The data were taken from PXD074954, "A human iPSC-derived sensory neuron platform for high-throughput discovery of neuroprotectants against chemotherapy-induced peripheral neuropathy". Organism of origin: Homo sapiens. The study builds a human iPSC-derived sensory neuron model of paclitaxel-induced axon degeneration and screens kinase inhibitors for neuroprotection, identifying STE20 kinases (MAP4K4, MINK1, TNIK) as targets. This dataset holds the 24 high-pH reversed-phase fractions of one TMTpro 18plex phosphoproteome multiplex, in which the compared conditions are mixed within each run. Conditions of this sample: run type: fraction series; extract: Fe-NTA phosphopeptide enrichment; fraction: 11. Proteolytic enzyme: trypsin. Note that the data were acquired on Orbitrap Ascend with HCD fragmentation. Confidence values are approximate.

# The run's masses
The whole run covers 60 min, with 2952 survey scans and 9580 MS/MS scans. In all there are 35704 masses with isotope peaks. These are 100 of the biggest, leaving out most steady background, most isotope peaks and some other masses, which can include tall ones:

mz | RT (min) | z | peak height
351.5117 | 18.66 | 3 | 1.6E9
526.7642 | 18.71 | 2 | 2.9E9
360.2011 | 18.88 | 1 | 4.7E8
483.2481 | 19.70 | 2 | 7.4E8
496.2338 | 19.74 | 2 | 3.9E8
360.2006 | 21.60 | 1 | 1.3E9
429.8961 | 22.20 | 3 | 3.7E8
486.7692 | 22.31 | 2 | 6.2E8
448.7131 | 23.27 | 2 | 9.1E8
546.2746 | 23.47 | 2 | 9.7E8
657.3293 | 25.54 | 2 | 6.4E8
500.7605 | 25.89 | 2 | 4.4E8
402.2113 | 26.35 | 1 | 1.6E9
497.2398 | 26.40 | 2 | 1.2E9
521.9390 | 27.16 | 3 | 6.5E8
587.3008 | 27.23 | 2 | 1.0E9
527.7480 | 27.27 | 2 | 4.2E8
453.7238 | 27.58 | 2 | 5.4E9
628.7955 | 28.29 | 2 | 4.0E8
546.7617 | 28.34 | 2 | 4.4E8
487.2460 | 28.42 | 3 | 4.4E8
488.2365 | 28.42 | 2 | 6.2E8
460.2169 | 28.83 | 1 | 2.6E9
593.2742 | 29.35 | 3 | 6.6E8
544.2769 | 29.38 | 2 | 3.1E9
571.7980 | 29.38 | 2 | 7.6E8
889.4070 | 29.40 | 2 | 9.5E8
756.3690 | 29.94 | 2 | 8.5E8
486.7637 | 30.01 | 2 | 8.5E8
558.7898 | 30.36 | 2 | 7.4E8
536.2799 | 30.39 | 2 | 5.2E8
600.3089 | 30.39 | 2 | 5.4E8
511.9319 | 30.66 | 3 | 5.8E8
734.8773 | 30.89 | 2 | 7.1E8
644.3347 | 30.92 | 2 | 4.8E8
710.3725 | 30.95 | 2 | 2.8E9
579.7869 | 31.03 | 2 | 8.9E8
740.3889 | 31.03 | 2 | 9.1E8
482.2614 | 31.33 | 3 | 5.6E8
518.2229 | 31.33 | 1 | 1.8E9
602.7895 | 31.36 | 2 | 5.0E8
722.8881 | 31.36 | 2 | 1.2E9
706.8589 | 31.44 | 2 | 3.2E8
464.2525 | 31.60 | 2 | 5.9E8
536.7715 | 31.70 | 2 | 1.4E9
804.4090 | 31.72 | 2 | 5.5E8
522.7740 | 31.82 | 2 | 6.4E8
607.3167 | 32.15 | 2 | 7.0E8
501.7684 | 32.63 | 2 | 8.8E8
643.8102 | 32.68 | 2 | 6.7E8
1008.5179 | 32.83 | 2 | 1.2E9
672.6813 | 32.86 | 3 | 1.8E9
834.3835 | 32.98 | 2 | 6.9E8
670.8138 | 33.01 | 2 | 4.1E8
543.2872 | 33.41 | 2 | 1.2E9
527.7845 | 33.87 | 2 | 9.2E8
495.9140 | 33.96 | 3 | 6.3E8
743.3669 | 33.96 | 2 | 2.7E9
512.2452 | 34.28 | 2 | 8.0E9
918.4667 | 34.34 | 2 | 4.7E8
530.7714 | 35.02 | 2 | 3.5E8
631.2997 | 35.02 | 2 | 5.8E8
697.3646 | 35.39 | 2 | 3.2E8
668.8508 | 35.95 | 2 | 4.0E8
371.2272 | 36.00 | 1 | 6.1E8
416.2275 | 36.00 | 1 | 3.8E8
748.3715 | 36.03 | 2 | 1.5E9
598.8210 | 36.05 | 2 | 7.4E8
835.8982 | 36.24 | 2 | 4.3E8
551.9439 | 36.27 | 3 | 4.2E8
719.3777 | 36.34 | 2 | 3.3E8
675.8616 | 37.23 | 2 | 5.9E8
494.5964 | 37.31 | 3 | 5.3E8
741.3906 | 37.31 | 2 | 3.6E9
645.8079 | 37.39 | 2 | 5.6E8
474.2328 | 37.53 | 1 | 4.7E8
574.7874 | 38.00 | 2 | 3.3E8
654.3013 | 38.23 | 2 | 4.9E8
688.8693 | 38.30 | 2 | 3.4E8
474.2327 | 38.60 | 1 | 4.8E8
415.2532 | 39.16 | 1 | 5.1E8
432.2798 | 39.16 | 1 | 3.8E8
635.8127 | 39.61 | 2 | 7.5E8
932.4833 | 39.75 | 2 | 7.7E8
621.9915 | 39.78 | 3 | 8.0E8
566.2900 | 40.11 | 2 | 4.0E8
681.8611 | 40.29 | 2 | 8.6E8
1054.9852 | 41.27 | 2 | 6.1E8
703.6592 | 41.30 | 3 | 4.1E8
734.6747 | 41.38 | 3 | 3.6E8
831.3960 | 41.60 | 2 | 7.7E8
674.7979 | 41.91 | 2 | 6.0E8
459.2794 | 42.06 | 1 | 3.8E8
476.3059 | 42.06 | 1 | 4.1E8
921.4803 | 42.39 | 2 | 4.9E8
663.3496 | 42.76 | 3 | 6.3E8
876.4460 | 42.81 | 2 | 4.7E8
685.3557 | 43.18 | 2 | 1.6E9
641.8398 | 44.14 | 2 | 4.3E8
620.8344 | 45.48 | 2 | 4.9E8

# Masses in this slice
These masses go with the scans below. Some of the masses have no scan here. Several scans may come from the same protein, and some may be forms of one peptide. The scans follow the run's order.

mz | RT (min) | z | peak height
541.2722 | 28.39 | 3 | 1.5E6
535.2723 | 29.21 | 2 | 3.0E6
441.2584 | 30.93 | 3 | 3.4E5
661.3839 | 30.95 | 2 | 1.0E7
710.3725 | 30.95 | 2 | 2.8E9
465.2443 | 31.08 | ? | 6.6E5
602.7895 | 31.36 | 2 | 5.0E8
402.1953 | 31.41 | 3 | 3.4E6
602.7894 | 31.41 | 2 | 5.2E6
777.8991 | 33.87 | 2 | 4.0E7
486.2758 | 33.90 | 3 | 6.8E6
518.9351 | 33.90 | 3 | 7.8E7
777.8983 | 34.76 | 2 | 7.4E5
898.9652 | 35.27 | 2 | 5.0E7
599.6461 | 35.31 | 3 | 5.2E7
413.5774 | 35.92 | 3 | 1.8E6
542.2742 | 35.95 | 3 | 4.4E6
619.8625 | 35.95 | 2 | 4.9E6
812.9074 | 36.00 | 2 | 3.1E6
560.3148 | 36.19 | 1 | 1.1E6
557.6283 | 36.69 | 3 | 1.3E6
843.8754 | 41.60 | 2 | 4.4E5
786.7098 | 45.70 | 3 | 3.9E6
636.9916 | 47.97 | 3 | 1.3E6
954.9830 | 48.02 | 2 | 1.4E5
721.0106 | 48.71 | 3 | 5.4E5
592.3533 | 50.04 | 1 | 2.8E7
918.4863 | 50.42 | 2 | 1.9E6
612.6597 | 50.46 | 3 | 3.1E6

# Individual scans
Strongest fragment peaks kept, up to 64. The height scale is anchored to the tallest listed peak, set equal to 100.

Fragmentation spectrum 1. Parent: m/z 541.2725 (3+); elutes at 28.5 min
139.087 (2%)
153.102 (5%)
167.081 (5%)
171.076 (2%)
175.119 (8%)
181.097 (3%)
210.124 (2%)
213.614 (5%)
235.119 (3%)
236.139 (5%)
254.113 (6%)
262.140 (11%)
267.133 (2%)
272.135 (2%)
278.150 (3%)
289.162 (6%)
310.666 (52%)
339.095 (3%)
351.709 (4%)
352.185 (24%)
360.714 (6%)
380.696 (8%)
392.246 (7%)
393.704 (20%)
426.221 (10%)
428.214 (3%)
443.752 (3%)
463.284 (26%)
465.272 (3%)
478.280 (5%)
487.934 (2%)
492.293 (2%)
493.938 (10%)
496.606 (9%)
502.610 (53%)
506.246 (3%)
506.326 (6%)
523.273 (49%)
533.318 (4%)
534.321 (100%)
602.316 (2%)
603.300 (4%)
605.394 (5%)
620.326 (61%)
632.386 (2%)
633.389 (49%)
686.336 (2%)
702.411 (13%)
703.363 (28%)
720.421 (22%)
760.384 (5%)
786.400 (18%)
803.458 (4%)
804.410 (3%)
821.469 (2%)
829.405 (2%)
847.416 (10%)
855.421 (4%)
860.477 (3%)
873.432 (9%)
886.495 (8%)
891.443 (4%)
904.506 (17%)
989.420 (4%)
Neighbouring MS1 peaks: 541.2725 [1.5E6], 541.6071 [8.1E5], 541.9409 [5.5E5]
Candidate peptides: {"(tmtpro)-SAAVSTT(ph)PPHNR": "99%"}
Explained peaks: y1 (175.12), y3++ (213.61), internal-PH (235.12), y4++ (262.14), y2-NH3 (272.14), y2 (289.16), y5++ (310.67), y6-H3PO4++ (352.19), b1 (392.25), y3 (426.22), b2 (463.28), y4-NH3 (506.25), a3 (506.33), y4 (523.27), b3 (534.32), y5-NH3 (603.30), a4 (605.39), y5 (620.33), b4 (633.39), b5-H2O (702.41), y6-H3PO4 (703.36), b5 (720.42), b6-H2O (803.46), y7-H3PO4 (804.41), b6 (821.47), y8-H3PO4 (891.44), b7-H3PO4 (904.51), y8 (989.42)

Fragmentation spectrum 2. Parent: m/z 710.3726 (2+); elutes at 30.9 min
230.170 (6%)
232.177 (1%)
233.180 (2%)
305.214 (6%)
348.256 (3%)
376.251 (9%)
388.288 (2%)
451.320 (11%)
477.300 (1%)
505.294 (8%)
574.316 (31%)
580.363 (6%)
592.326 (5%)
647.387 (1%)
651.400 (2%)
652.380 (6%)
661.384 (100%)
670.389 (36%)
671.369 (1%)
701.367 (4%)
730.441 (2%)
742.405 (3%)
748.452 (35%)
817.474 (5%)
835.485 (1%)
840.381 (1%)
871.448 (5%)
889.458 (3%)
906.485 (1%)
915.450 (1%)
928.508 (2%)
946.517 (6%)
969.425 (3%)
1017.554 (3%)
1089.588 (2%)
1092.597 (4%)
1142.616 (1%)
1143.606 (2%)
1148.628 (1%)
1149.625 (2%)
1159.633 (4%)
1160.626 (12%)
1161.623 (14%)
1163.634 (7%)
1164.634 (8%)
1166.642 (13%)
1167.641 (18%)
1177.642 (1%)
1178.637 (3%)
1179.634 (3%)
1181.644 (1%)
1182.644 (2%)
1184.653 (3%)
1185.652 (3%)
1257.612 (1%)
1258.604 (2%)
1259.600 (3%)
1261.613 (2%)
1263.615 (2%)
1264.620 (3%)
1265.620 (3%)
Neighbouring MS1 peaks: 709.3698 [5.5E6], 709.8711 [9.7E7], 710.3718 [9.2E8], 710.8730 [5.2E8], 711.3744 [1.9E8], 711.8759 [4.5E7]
Candidate peptides: {"(tmtpro)-AES(ph)PAEK(tmtpro)": "99%"}
Explained peaks: tag ion (305.21), a1 (348.26), b1 (376.25), y1 (451.32), a2 (477.30), b2 (505.29), b3-H3PO4 (574.32), y2 (580.36), y3 (651.40), precursor-H3PO4++ (661.38), b4-H3PO4 (671.37), precursor-H2O++ (701.37), y4-H2O (730.44), b5-H3PO4 (742.41), y4 (748.45), y5-H3PO4 (817.47), b5 (840.38), b6-H3PO4 (871.45), y5 (915.45), y6-H3PO4 (946.52), b6 (969.43)

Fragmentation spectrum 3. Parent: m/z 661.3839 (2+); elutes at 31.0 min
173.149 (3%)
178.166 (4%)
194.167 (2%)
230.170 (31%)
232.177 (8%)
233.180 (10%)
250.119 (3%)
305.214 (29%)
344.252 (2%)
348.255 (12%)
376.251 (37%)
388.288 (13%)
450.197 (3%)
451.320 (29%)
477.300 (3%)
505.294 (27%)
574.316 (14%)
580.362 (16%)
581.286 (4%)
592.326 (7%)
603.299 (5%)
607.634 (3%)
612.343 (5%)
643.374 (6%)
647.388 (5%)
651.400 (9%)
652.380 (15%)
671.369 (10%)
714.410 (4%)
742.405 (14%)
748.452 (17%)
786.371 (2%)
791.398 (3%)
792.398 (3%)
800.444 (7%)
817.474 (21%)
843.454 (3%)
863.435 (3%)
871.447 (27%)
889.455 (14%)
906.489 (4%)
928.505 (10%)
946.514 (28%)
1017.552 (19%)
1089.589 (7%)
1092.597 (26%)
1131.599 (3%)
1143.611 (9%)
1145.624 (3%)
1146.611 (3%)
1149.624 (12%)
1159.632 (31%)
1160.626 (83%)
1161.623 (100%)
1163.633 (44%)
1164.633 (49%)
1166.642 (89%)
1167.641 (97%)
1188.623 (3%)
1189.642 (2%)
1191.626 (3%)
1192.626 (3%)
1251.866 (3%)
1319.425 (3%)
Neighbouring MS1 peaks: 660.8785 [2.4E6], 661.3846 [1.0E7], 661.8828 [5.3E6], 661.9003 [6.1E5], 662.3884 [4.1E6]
Compared with scan 2, this peptide measures about 97.98 Da lighter. The peaks in common include scan 2's b1, b2, y1, y2, y3 and y4. Shifted by that mass: scan 2's b5 to 742.41, b6 to 871.45, y5 to 817.47.
Candidate peptides: {"(tmtpro)-AES(-h2o)PAEK(tmtpro)": "90%"}
Explained peaks: tag ion (305.21), a1 (348.26), b1 (376.25), y1 (451.32), a2 (477.30), b2 (505.29), b3 (574.32), y2 (580.36), a4 (643.37), y3 (651.40), precursor-H2O++ (652.38), b4 (671.37), a5 (714.41), b5 (742.41), y4 (748.45), y5-NH3 (800.44), y5 (817.47), a6 (843.45), b6 (871.45), y6-H2O (928.51), y6 (946.51)

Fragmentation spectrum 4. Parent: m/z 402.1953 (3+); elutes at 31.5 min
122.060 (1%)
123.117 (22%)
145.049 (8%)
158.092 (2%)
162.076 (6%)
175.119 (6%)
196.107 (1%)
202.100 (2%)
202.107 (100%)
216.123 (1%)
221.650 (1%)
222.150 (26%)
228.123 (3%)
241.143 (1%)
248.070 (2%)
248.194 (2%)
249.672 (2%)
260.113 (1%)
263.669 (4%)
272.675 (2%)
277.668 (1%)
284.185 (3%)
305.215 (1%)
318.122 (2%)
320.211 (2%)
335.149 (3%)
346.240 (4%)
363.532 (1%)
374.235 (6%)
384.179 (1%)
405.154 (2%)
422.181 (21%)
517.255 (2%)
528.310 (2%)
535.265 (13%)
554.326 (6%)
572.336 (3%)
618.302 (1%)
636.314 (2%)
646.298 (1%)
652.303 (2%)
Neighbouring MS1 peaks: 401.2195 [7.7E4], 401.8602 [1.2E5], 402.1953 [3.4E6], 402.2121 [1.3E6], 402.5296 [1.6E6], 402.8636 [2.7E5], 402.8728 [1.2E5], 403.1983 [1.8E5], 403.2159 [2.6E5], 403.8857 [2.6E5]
Candidate peptides: {"(tmtpro)-S(ph)PTLSC(cam)R": "99%"}
Explained peaks: y1-NH3 (158.09), y1 (175.12), tag ion (305.22), y2-NH3 (318.12), y2 (335.15), y3-NH3 (405.15), y3 (422.18), y4-H2O (517.26), y4 (535.27), b3-H3PO4 (572.34), y5-H2O (618.30), y5 (636.31), b3-H2O (652.30)

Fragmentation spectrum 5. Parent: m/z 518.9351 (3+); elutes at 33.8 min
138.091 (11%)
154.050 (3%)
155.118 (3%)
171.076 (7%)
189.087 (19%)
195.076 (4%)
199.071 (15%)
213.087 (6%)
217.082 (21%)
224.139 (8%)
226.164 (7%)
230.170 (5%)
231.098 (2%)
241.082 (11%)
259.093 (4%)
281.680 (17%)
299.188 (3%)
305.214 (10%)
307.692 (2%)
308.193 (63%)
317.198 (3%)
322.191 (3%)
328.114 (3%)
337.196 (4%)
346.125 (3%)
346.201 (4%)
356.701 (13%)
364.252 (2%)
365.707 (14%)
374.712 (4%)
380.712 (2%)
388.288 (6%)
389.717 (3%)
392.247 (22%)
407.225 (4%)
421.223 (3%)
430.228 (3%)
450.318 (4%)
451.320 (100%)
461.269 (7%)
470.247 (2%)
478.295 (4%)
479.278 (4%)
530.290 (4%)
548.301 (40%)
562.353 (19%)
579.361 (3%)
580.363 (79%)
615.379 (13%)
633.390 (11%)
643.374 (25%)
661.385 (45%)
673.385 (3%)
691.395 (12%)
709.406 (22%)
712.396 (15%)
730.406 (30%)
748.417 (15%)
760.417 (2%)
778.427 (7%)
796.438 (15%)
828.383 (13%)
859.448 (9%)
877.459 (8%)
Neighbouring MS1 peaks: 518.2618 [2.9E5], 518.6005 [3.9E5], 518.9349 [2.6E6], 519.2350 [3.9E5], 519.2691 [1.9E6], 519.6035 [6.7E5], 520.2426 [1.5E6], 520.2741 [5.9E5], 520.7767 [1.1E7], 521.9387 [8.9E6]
Candidate peptides: {"(tmtpro)-SSS(ph)ISEEK(tmtpro)": "95%"}
Explained peaks: internal-SE-CO (189.09), internal-SE-H2O (199.07), internal-SE (217.08), y1++ (226.16), internal-EE-CO (231.10), internal-EE-H2O (241.08), internal-EE (259.09), y2-H2O++ (281.68), tag ion (305.21), internal-SEE-H2O (328.11), internal-SEE (346.13), y3-H2O++ (346.20), a1 (364.25), y4-H2O++ (389.72), b1 (392.25), y1 (451.32), b2-H2O (461.27), b2 (479.28), b3-H3PO4 (548.30), y2-H2O (562.35), y2 (580.36), b4-H3PO4 (661.39), y3-H2O (691.40), y3 (709.41), b5-H3PO4 (748.42), y4-H2O (778.43), y4 (796.44), b5-H2O (828.38), b6-H3PO4 (877.46)

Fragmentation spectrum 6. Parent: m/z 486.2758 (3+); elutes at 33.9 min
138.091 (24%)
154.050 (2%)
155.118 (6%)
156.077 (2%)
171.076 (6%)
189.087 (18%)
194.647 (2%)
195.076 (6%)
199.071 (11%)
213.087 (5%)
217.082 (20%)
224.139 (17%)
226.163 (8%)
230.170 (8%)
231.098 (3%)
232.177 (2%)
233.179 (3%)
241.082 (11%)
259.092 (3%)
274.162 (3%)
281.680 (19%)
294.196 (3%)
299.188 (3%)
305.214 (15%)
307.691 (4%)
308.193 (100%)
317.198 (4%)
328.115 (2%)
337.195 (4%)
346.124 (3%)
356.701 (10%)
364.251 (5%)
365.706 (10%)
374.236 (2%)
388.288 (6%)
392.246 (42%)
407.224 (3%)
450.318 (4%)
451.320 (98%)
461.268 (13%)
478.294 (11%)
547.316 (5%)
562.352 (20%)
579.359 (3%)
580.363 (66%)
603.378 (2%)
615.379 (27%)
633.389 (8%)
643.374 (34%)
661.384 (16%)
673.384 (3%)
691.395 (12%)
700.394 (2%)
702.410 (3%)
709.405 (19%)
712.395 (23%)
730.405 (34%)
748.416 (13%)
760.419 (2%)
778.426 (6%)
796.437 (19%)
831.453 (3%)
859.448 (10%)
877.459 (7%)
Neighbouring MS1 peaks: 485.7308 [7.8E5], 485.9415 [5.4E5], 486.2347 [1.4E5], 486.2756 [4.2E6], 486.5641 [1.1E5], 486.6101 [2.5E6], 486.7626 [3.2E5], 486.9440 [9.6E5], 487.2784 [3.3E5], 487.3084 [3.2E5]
Relative to scan 5, this peptide measures about 97.98 Da lighter. Shared peaks include scan 5's b1, y1, y1++, y2, y3 and y4.
Candidate peptides: {"(tmtpro)-SS(-h2o)SISEEK(tmtpro)": "50%", "(tmtpro)-SSS(-h2o)ISEEK(tmtpro)": "30%", "(tmtpro)-S(-h2o)SSISEEK(tmtpro)": "5%"}
Localization is not certain.
Explained peaks (best match): internal-SE-CO (189.09), internal-SE-H2O (199.07), internal-SE (217.08), y1++ (226.16), internal-EE-CO (231.10), internal-EE-H2O (241.08), internal-EE (259.09), y2-H2O++ (281.68), tag ion (305.21), internal-SEE-H2O (328.12), internal-SEE (346.12), a1 (364.25), b1 (392.25), y1 (451.32), b2 (461.27), y2-H2O (562.35), y2 (580.36), a4 (633.39), b4-H2O (643.37), b4 (661.38), y3-H2O (691.40), y3 (709.41), b5-H2O (730.41), b5 (748.42), y4-H2O (778.43), y4 (796.44), b6-H2O (859.45), b6 (877.46)

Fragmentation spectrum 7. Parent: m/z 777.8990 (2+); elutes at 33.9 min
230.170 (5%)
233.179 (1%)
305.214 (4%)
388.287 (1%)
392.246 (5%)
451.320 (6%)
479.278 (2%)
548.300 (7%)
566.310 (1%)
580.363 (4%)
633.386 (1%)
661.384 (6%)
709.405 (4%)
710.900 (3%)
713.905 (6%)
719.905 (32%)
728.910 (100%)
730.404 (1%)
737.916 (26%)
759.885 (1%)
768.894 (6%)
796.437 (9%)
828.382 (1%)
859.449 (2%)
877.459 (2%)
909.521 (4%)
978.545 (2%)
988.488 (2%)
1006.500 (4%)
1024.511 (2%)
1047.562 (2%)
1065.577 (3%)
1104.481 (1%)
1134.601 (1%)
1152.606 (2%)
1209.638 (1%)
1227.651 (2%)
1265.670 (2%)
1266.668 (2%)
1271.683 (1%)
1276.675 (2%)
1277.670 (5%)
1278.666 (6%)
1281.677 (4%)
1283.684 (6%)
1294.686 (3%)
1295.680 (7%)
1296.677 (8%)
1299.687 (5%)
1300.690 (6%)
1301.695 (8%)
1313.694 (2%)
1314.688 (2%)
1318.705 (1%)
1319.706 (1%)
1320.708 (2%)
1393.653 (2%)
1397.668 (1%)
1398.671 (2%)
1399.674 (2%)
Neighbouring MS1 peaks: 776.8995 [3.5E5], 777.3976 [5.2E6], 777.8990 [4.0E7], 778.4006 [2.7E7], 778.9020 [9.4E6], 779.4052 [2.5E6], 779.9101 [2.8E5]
The same neutral mass as scan 5, in a different charge state and at about the same time. Shared peaks include scan 5's b1, b2, y1, y2, y3 and y4.
Candidate peptides: {"(tmtpro)-SSS(ph)ISEEK(tmtpro)": "98%"}
Explained peaks: tag ion (305.21), b1 (392.25), y1 (451.32), b2 (479.28), b3-H3PO4 (548.30), y2 (580.36), b4-H3PO4 (661.38), y3 (709.41), precursor-H3PO4++ (728.91), precursor-H2O++ (768.89), y4 (796.44), b5-H2O (828.38), b6-H3PO4 (877.46), y5 (909.52), y6-H3PO4 (978.55), b7-H3PO4 (1006.50), y7-H3PO4 (1065.58), b7 (1104.48)

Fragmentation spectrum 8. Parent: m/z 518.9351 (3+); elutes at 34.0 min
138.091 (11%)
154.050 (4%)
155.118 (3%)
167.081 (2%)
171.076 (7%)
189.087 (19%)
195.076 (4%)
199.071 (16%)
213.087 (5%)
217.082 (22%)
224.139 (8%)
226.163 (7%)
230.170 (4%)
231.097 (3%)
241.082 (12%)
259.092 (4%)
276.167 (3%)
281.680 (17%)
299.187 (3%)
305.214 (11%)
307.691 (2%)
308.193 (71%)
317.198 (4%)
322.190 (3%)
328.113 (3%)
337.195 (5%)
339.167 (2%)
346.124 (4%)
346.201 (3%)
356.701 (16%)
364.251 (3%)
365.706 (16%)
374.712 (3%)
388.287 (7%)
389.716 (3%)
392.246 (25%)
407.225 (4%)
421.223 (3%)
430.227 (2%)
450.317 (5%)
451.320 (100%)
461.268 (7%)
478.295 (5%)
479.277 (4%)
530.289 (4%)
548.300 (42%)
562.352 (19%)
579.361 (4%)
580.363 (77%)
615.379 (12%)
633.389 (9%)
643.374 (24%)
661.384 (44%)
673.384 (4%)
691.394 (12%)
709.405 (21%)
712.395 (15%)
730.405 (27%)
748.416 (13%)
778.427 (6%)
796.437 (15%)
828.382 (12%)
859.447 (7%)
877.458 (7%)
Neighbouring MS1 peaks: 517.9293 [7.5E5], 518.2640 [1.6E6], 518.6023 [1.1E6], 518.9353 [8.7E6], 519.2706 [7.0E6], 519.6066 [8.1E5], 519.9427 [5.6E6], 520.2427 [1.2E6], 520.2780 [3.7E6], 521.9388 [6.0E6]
Same precursor as scan 5 and at about the same time. Shared peaks include scan 5's b1, b2, y1, y1++, y2, y3 and y4.
Candidate peptides: {"(tmtpro)-SSS(ph)ISEEK(tmtpro)": "95%"}
Explained peaks: internal-SE-CO (189.09), internal-SE-H2O (199.07), internal-SE (217.08), y1++ (226.16), internal-EE-CO (231.10), internal-EE-H2O (241.08), internal-EE (259.09), y2-H2O++ (281.68), tag ion (305.21), internal-SEE-H2O (328.11), internal-SEE (346.12), y3-H2O++ (346.20), a1 (364.25), y4-H2O++ (389.72), b1 (392.25), y1 (451.32), b2-H2O (461.27), b2 (479.28), b3-H3PO4 (548.30), y2-H2O (562.35), y2 (580.36), b4-H3PO4 (661.38), y3-H2O (691.39), y3 (709.41), b5-H3PO4 (748.42), y4-H2O (778.43), y4 (796.44), b5-H2O (828.38), b6-H3PO4 (877.46)

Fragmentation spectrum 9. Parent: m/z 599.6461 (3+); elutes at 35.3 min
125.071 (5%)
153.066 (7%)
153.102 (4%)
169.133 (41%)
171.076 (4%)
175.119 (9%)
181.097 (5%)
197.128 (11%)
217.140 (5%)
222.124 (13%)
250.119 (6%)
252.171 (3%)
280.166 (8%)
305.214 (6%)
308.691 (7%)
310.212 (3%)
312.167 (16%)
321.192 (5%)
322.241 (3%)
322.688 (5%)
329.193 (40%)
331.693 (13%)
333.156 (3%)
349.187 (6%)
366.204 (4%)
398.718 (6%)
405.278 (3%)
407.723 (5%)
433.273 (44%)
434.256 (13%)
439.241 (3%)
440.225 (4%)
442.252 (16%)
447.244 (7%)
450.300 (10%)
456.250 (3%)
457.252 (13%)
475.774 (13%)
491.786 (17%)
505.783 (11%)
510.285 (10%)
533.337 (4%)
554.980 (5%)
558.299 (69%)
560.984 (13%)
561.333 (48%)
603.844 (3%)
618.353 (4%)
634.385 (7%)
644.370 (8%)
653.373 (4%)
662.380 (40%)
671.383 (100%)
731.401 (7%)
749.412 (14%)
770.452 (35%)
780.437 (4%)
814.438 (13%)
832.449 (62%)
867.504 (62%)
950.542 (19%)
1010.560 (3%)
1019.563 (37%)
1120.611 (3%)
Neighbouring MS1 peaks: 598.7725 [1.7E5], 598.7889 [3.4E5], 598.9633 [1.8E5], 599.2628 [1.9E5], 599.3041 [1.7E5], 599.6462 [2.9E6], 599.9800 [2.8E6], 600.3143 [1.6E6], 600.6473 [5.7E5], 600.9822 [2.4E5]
Candidate peptides: {"(tmtpro)-QQTST(ph)PVLTQPGR": "99%"}
Explained peaks: internal-PV-CO (169.13), y1 (175.12), internal-PV (197.13), tag ion (305.21), internal-PVL (310.21), y3-NH3 (312.17), y3 (329.19), a1 (405.28), b1 (433.27), y8++ (434.26), y4-H2O (439.24), y4-NH3 (440.23), y4 (457.25), y9-H3PO4++ (475.77), a2 (533.34), y5 (558.30), b2 (561.33), a3 (634.39), b3-H2O (644.37), y6-H2O (653.37), b3 (662.38), y6 (671.38), b4-H2O (731.40), b4 (749.41), y7 (770.45), b5-H3PO4 (832.45), y8 (867.50), y9-H3PO4 (950.54)

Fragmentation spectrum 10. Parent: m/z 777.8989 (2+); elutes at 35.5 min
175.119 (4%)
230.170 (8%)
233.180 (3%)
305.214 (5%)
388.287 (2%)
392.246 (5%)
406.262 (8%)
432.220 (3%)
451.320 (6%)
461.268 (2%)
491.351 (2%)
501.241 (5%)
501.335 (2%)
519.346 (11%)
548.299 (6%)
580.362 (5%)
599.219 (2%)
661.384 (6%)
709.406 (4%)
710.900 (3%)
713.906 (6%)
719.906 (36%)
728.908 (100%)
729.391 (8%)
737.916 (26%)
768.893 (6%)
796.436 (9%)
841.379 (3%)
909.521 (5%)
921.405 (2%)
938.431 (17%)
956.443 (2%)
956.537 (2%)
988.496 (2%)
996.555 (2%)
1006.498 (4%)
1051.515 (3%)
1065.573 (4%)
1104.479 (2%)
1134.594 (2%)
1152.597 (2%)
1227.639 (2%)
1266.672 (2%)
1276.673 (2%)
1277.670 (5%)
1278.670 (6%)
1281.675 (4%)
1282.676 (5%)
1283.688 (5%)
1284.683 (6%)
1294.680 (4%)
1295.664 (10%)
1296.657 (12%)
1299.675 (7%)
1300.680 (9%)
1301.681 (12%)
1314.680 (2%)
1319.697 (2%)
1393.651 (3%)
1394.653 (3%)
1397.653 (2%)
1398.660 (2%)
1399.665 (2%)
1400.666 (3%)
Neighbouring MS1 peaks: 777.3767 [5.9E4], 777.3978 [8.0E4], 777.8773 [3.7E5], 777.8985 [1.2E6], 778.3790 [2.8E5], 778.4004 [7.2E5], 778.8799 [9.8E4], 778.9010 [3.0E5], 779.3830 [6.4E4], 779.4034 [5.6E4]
Same precursor as scan 7, but 2 min later. A modification may sit on another residue here, which would move the fragments between the two sites. The peaks in common include scan 7's b1, b7, y1, y2, y3, y4 and y5.
Candidate peptides: {"(tmtpro)-SS(ph)SISEEK(tmtpro)": "90%", "(tmtpro)-SSS(ph)ISEEK(tmtpro)": "10%"}
Localization is not certain.
Explained peaks (best match): tag ion (305.21), b1 (392.25), y1 (451.32), b2-H3PO4 (461.27), b3-H3PO4 (548.30), y2 (580.36), b4-H3PO4 (661.38), y3 (709.41), precursor-H3PO4++ (728.91), precursor-H2O++ (768.89), y4 (796.44), y5 (909.52), y6 (996.56), b7-H3PO4 (1006.50), y7-H3PO4 (1065.57), b7 (1104.48)

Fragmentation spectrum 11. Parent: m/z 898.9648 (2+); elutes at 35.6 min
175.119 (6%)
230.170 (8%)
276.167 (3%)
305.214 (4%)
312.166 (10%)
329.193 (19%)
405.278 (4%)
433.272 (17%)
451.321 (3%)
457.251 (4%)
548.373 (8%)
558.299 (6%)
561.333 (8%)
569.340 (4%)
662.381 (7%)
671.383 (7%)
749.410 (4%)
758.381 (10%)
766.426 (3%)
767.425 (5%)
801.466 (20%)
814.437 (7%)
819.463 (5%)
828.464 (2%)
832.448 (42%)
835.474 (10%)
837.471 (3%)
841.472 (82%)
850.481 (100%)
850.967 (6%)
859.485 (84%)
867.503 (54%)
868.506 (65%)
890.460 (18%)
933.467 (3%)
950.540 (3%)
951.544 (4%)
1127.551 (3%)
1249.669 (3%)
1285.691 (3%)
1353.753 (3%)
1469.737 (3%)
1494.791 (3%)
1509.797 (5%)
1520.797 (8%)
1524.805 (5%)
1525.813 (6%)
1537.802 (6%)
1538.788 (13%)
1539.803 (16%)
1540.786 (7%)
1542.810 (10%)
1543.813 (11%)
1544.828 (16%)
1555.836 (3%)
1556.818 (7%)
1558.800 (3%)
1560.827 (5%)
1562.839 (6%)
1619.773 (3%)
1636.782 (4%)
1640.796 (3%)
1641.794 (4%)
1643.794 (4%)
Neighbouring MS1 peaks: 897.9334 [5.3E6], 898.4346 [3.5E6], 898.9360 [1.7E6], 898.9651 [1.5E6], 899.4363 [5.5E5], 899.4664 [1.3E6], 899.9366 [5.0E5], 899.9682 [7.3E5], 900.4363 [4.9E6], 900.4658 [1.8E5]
Same neutral mass as scan 9, at another charge and at about the same time. Recurring here: scan 9's b3, b4, y1, y3, y4, y5, y6 and y8.
Candidate peptides: {"(tmtpro)-QQTST(ph)PVLTQPGR": "98%"}
Explained peaks: y1 (175.12), tag ion (305.21), y3-NH3 (312.17), y3 (329.19), a1 (405.28), b1 (433.27), y4 (457.25), y5 (558.30), b2 (561.33), b3 (662.38), y6 (671.38), b4 (749.41), b5-H3PO4 (832.45), y8-NH3 (850.48), y8 (867.50), y9-H3PO4 (950.54)

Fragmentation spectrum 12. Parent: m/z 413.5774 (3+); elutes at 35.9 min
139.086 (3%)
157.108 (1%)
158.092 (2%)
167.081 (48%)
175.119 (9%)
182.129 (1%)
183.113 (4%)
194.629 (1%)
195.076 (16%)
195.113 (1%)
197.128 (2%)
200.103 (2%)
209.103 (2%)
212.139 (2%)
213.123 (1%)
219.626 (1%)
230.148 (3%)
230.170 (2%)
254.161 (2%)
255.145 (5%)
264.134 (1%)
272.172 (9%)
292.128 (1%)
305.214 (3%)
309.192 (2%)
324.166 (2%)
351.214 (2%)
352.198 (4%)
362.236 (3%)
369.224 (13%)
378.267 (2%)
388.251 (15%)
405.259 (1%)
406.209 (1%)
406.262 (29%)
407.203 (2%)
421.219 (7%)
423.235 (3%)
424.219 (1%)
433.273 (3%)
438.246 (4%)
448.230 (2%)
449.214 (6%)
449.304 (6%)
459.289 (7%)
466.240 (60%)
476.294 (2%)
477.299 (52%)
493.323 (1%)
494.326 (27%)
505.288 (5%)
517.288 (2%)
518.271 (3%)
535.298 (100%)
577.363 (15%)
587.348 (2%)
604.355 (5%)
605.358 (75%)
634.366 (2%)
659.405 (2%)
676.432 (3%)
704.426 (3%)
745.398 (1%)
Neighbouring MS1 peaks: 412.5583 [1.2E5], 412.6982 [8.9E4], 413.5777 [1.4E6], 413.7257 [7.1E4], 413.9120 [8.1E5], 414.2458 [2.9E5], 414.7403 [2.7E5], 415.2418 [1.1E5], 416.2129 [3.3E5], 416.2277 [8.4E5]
Candidate peptides: {"(tmtpro)-TAQVPS(-h2o)PPR": "90%"}
Explained peaks: internal-PS(-h2o)-CO (139.09), y1-H2O (157.11), y1-NH3 (158.09), internal-PS(-h2o) (167.08), y1 (175.12), internal-PP (195.11), internal-VP (197.13), internal-AQ (200.10), y4++ (219.63), y2-H2O (254.16), y2-NH3 (255.15), internal-PS(-h2o)P (264.13), y2 (272.17), tag ion (305.21), y3-H2O (351.21), y3-NH3 (352.20), y3 (369.22), a1 (378.27), b1 (406.26), y4-NH3 (421.22), y4 (438.25), a2 (449.30), b2-H2O (459.29), b2 (477.30), y5-H2O (517.29), y5-NH3 (518.27), y5 (535.30), a3 (577.36), b3-H2O (587.35), b3 (605.36), y6 (634.37), a4 (676.43), b4 (704.43), y7-NH3 (745.40)

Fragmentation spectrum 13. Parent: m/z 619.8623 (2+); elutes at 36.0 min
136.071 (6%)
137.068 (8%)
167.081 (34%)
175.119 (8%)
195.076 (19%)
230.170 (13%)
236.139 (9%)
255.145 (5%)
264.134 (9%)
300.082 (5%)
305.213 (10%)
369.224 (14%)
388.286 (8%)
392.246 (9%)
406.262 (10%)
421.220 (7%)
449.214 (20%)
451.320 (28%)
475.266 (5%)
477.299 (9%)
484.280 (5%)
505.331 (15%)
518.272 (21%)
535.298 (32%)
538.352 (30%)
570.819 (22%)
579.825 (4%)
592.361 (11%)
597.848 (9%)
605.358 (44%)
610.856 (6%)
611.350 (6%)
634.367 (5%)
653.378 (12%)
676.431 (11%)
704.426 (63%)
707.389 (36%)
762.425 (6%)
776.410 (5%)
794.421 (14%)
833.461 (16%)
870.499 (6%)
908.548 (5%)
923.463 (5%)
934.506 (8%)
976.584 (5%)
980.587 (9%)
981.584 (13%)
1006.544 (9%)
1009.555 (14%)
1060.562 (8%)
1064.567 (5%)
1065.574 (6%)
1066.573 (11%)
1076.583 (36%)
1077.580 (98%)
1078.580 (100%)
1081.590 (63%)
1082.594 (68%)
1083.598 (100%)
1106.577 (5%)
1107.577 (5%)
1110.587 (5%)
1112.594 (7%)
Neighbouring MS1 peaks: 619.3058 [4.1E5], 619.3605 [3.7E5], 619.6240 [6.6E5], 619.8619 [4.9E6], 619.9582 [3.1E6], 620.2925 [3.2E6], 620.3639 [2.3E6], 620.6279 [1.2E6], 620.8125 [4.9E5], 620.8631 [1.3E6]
Same neutral mass as scan 12, at another charge and at about the same time. The peaks in common include scan 12's b1, b2, b3, b4, y1, y3, y5 and y6.
Candidate peptides: {"(tmtpro)-TAQVPS(-h2o)PPR": "90%"}
Explained peaks: y1 (175.12), y2-NH3 (255.15), internal-PS(-h2o)P (264.13), tag ion (305.21), y3 (369.22), b1 (406.26), y4-NH3 (421.22), b2 (477.30), y5-NH3 (518.27), y5 (535.30), b3 (605.36), precursor-H2O++ (610.86), precursor-NH3++ (611.35), y6 (634.37), a4 (676.43), b4 (704.43), y7 (762.43), y8 (833.46), b6 (870.50)

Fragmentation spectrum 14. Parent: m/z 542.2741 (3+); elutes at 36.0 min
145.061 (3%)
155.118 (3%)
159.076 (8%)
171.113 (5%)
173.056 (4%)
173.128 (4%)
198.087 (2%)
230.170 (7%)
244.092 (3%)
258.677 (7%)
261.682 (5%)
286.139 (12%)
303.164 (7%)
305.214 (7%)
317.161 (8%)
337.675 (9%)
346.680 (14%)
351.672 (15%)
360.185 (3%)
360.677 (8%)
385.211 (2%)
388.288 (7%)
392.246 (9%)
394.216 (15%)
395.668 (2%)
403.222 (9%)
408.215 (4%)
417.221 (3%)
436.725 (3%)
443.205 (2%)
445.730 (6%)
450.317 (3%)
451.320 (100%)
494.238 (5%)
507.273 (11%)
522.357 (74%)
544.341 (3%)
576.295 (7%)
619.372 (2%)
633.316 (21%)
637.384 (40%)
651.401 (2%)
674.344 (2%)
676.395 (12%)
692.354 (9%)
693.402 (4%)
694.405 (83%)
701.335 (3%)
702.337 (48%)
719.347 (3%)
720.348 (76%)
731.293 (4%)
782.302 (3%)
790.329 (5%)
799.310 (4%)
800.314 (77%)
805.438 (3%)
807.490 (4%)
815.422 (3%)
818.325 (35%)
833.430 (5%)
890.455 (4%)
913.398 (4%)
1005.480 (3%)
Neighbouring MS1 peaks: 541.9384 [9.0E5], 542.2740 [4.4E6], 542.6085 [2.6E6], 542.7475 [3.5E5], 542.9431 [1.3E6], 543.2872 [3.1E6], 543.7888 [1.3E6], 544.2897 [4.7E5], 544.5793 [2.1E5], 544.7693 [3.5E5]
Candidate peptides: {"(tmtpro)-SDS(ph)GSLGDAK(tmtpro)": "99%"}
Explained peaks: internal-GS (145.06), internal-LG (171.11), internal-GD (173.06), internal-GDA (244.09), y2++ (261.68), internal-LGD (286.14), tag ion (305.21), b1 (392.25), y1 (451.32), b2 (507.27), y2 (522.36), b3-H3PO4 (576.30), y3-H2O (619.37), b4-H3PO4 (633.32), y3 (637.38), y4-H2O (676.40), y4 (694.41), b5-H3PO4 (720.35), b4 (731.29), a5 (790.33), b5-H2O (800.31), y5 (807.49), b5 (818.33), b6-H3PO4 (833.43), b7-H3PO4 (890.46), b6-H2O (913.40), b8-H3PO4 (1005.48)

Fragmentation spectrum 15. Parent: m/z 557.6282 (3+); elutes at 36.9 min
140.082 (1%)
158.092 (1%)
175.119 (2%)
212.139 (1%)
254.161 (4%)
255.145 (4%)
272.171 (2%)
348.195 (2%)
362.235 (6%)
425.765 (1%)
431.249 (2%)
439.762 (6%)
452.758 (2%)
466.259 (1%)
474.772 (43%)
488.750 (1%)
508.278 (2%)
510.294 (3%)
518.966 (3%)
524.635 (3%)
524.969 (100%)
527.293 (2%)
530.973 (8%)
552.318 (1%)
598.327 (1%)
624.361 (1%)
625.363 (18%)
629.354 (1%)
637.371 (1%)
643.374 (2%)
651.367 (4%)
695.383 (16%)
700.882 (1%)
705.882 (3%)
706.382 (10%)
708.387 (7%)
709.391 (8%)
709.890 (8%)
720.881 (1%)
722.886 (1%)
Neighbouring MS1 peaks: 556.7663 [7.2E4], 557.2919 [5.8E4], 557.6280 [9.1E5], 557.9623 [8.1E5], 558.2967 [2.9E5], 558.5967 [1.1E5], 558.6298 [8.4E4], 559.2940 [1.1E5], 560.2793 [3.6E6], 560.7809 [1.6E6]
Candidate peptides: {"(tmtpro)-GPPS(ph)PRPAGPTPR": "99%"}
Explained peaks: y1-NH3 (158.09), y1 (175.12), y2-H2O (254.16), y2-NH3 (255.15), y2 (272.17), y7++ (348.20), b1 (362.24), b6-H3PO4++ (439.76), y9-NH3++ (466.26), y9++ (474.77), b6++ (488.75), precursor-H3PO4+++ (524.97), y5 (527.29), b9-H3PO4++ (552.32), y6 (598.33), b4-H3PO4 (625.36), b11-H3PO4++ (651.37), y7 (695.38)

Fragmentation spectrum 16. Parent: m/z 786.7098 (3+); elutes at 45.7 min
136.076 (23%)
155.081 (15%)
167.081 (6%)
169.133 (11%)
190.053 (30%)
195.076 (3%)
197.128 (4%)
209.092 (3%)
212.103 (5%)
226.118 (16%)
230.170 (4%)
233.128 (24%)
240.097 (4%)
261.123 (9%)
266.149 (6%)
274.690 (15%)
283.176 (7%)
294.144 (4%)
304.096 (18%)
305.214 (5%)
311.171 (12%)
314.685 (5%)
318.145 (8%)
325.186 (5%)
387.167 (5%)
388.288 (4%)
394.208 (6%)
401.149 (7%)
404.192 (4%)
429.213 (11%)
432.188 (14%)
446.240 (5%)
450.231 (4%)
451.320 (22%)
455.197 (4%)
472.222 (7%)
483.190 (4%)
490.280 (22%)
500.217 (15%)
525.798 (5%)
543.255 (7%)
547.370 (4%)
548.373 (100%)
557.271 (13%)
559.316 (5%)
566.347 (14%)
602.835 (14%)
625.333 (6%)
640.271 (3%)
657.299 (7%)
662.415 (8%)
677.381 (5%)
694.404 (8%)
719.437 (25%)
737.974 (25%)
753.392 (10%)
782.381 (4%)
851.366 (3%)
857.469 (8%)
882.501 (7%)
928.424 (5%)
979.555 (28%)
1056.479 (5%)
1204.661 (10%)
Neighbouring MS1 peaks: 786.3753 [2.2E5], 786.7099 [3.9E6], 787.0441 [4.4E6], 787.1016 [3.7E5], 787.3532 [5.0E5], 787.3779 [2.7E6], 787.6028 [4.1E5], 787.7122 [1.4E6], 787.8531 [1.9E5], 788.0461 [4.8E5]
Candidate peptides: {"(ac)-M(ox)NPVYS(ph)PVQPGAPYGNPK(tmtpro)": "99%"}
Explained peaks: Y immonium (136.08), internal-PG (155.08), internal-PV-CO (169.13), b1 (190.05), internal-PV (197.13), internal-NP (212.10), internal-QP (226.12), internal-PY-CO (233.13), b2-CH4SO (240.10), internal-PY (261.12), y2++ (274.69), b2 (304.10), tag ion (305.21), internal-NPV (311.17), internal-PYG (318.15), internal-PVQ (325.19), b3 (401.15), internal-PYGN (432.19), y1 (451.32), a4 (472.22), b4-NH3 (483.19), y6++ (490.28), b4 (500.22), y7++ (525.80), internal-PGAPYG (543.26), y2 (548.37), y9++ (602.84), y3 (662.42), y4 (719.44), y5 (882.50), b8-H3PO4 (928.42), y6 (979.56), b9-H3PO4 (1056.48), y9 (1204.66)

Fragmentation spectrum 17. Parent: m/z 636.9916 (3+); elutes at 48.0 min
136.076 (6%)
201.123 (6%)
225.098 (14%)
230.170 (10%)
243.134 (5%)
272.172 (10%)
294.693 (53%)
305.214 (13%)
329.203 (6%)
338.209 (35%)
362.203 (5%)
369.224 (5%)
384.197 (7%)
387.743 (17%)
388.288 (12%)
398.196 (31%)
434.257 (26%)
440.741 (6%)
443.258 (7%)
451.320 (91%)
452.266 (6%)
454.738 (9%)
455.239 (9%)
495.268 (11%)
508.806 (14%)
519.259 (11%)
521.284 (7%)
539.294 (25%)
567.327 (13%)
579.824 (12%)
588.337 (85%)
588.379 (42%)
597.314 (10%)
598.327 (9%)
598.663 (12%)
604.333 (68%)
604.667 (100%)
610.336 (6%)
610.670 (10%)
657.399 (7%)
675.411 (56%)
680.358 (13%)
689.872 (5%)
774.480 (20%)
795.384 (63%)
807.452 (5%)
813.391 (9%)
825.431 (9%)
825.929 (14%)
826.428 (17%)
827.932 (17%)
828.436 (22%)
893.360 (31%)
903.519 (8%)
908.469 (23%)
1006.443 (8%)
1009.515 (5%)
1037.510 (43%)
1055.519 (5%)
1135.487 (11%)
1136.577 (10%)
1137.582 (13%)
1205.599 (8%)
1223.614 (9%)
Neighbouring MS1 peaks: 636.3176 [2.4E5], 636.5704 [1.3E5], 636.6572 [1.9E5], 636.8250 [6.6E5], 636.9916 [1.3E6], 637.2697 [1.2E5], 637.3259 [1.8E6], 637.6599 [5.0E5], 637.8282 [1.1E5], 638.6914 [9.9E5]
Candidate peptides: {"(tmtpro)-EYT(ph)DLEVSHK(tmtpro)": "99%"}
Explained peaks: Y immonium (136.08), internal-SH (225.10), internal-LE (243.13), y2++ (294.69), tag ion (305.21), y3-H2O++ (329.20), y3++ (338.21), y4++ (387.74), b1 (434.26), y5-H2O++ (443.26), y1 (451.32), y5++ (452.27), y6++ (508.81), y2 (588.38), b2 (597.31), precursor-H3PO4+++ (604.33), precursor-H3PO4+++ M+1 (604.67), y3-H2O (657.40), y3 (675.41), b3-H3PO4 (680.36), y4 (774.48), b4-H3PO4 (795.38), b4 (893.36), y5 (903.52), b5-H3PO4 (908.47), b5 (1006.44), b6-H3PO4 (1037.51), b6 (1135.49), b7-H3PO4 (1136.58), b7-H3PO4 M+1 (1137.58), b8-H3PO4 (1223.61)

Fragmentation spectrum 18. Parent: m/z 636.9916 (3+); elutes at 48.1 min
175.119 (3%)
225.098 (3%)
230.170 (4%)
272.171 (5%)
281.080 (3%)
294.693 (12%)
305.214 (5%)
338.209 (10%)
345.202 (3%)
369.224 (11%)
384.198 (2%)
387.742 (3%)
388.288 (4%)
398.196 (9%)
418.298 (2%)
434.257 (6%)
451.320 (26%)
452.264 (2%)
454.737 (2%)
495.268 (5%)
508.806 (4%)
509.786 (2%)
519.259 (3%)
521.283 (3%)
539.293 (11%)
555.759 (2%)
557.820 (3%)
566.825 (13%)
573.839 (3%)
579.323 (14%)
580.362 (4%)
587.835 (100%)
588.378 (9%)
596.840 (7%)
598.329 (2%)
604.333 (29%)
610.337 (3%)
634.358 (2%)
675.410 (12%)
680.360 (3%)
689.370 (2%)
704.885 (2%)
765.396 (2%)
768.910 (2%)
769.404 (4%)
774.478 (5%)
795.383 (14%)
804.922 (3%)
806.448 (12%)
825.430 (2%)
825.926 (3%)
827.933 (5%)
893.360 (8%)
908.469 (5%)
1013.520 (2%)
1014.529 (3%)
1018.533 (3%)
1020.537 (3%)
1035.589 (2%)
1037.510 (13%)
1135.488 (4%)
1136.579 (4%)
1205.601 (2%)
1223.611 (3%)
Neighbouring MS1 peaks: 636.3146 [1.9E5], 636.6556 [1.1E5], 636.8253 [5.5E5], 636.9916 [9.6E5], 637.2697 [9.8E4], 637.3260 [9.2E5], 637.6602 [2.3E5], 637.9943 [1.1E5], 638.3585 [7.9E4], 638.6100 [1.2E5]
Same precursor as scan 17 and at about the same time. The peaks in common include that scan's y2, y2++, y3, y3++, y4, y4++, y5++ and y6++.
Candidate peptides: {"(tmtpro)-EYT(ph)DLEVSHK(tmtpro)": "99%"}
Explained peaks: y2++ (294.69), tag ion (305.21), y3++ (338.21), y4++ (387.74), b1 (434.26), y1 (451.32), y5++ (452.26), y6++ (508.81), y2 (588.38), precursor-H3PO4+++ (604.33), y3 (675.41), b3-H3PO4 (680.36), y9-H3PO4++ (689.37), y4 (774.48), b4-H3PO4 (795.38), b4 (893.36), b5-H3PO4 (908.47), b6-H3PO4 (1037.51), b6 (1135.49), b7-H3PO4 (1136.58), b8-H3PO4 (1223.61)

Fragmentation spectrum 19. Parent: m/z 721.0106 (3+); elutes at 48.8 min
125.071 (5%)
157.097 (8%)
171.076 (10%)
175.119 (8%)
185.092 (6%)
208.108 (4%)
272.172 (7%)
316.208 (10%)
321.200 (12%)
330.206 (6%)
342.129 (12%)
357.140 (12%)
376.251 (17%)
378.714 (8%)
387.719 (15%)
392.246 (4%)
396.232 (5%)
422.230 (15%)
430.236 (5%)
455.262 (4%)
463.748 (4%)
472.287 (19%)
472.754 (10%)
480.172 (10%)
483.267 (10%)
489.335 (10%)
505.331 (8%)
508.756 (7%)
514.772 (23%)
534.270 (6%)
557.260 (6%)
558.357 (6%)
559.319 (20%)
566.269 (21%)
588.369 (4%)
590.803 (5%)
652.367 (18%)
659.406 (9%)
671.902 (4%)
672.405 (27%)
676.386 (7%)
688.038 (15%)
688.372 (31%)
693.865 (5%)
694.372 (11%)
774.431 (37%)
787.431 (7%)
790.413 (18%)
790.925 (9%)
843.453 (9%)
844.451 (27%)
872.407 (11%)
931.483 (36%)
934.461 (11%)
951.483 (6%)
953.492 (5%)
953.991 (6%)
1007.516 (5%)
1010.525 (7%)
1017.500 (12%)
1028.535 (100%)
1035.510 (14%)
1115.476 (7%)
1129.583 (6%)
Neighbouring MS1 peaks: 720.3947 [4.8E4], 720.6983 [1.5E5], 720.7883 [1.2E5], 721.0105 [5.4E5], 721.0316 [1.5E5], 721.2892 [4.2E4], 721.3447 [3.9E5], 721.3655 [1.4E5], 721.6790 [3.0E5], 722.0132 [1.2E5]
Candidate peptides: {"(tmtpro)-ALS(ph)TDC(cam)TPSGDLSPLSR": "85%", "(tmtpro)-ALST(ph)DC(cam)TPSGDLSPLSR": "15%"}
Localization is not certain.
Explained peaks (best match): internal-PS-CO (157.10), y1 (175.12), internal-PS (185.09), internal-PSGD (357.14), b1 (376.25), y4-NH3 (455.26), y4 (472.29), b2 (489.34), y10++ (514.77), internal-PSGDLS (557.26), b3-H3PO4 (558.36), y5 (559.32), b4-H3PO4 (659.41), y6 (672.41), b5-H3PO4 (774.43), y7 (787.43), y8 (844.45), b5 (872.41), y9 (931.48), b6-H3PO4 (934.46), y10-H2O (1010.53), y10 (1028.54), b7-H3PO4 (1035.51), b7-H2O (1115.48), y11 (1129.58)

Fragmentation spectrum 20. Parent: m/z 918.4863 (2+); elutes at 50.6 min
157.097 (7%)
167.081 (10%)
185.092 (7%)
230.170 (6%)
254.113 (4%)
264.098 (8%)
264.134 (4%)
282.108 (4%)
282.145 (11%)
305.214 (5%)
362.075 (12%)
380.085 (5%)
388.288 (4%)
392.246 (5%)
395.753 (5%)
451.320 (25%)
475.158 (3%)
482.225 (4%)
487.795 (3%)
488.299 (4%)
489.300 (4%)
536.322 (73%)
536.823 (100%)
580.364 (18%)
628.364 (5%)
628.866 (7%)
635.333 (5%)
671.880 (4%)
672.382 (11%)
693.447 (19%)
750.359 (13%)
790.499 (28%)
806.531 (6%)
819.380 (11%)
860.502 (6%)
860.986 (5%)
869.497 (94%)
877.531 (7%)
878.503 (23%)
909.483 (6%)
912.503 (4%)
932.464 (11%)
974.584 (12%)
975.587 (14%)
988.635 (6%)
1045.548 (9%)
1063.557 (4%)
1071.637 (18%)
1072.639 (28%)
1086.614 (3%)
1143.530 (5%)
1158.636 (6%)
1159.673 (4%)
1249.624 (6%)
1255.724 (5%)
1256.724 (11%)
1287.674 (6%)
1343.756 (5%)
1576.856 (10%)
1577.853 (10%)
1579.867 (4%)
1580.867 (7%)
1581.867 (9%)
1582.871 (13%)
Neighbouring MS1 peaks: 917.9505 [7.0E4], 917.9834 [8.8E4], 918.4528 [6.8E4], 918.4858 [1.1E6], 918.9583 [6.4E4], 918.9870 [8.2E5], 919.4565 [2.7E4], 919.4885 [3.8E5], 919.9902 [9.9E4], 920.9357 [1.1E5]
Candidate peptides: {"(tmtpro)-SNEDS(ph)LILEK(tmtpro)": "99%"}
Explained peaks: tag ion (305.21), b1 (392.25), y1 (451.32), y2 (580.36), b3 (635.33), y3 (693.45), b4 (750.36), y4 (806.53), b5-H3PO4 (819.38), precursor-H3PO4++ (869.50), precursor-H2O++ (909.48), b6-H3PO4 (932.46), y6-H3PO4 (988.64), b7-H3PO4 (1045.55), y6 (1086.61), b7 (1143.53), b8-H3PO4 (1158.64), b9-H3PO4 (1287.67)

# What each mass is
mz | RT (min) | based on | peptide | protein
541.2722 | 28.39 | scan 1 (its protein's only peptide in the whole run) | (tmtpro)-SAAVSTT(ph)PPHNR | RALGAPB (rests on one peptide)
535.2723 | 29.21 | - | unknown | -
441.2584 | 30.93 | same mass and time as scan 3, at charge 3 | (tmtpro)-AES(-h2o)PAEK(tmtpro) | ACIN1
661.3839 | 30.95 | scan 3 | (tmtpro)-AES(-h2o)PAEK(tmtpro) | ACIN1
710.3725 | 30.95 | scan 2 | (tmtpro)-AES(ph)PAEK(tmtpro) | ACIN1
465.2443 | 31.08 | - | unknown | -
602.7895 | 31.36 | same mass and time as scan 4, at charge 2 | (tmtpro)-S(ph)PTLSC(cam)R | ARHGAP21
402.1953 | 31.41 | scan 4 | (tmtpro)-S(ph)PTLSC(cam)R | ARHGAP21
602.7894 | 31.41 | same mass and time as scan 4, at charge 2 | (tmtpro)-S(ph)PTLSC(cam)R | ARHGAP21
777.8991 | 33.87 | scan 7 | (tmtpro)-SSS(ph)ISEEK(tmtpro) | ACIN1
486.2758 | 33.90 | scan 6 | (tmtpro)-SS(-h2o)SISEEK(tmtpro) (site uncertain) | ACIN1
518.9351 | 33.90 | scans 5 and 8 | (tmtpro)-SSS(ph)ISEEK(tmtpro) | ACIN1
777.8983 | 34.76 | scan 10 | (tmtpro)-SS(ph)SISEEK(tmtpro) (site uncertain) | ACIN1
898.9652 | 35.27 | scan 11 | (tmtpro)-QQTST(ph)PVLTQPGR | ARHGAP21
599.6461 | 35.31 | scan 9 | (tmtpro)-QQTST(ph)PVLTQPGR | ARHGAP21
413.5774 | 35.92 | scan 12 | (tmtpro)-TAQVPS(-h2o)PPR | ACIN1
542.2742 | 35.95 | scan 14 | (tmtpro)-SDS(ph)GSLGDAK(tmtpro) | ARHGAP21
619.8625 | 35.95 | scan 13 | (tmtpro)-TAQVPS(-h2o)PPR | ACIN1
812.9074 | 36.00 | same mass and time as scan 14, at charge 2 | (tmtpro)-SDS(ph)GSLGDAK(tmtpro) | ARHGAP21
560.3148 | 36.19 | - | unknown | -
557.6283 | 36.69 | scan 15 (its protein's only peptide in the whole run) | (tmtpro)-GPPS(ph)PRPAGPTPR | KCTD2 (rests on one peptide)
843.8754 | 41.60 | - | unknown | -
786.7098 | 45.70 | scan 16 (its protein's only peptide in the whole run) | (ac)-M(ox)NPVYS(ph)PVQPGAPYGNPK(tmtpro) | FAM168A (rests on one peptide)
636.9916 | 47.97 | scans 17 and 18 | (tmtpro)-EYT(ph)DLEVSHK(tmtpro) | RTN4
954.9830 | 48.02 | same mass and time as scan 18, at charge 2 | (tmtpro)-EYT(ph)DLEVSHK(tmtpro) | RTN4
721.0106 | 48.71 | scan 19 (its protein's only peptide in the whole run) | (tmtpro)-ALS(ph)TDC(cam)TPSGDLSPLSR (site uncertain) | AGAP2 (rests on one peptide)
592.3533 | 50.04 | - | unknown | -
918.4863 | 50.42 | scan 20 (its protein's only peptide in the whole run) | (tmtpro)-SNEDS(ph)LILEK(tmtpro) | PHF14 (rests on one peptide)
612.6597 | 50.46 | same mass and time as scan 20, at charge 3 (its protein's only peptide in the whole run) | (tmtpro)-SNEDS(ph)LILEK(tmtpro) | PHF14 (rests on one peptide)

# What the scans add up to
- Scans 2, 3, 5, 6, 7, 8, 10, 12 and 13: 3 peptides of Apoptotic chromatin condensation inducer in the nucleus (ACIN1, Q9UKV3). These scans cover residues 206-213, 488-494 and 999-1007 of its 1341 residues.
- Scans 4, 9, 11 and 14: 3 peptides of Rho GTPase-activating protein 21 (ARHGAP21, Q5T5U3). These scans cover residues 230-242, 1514-1520 and 1713-1722 of its 1958 residues.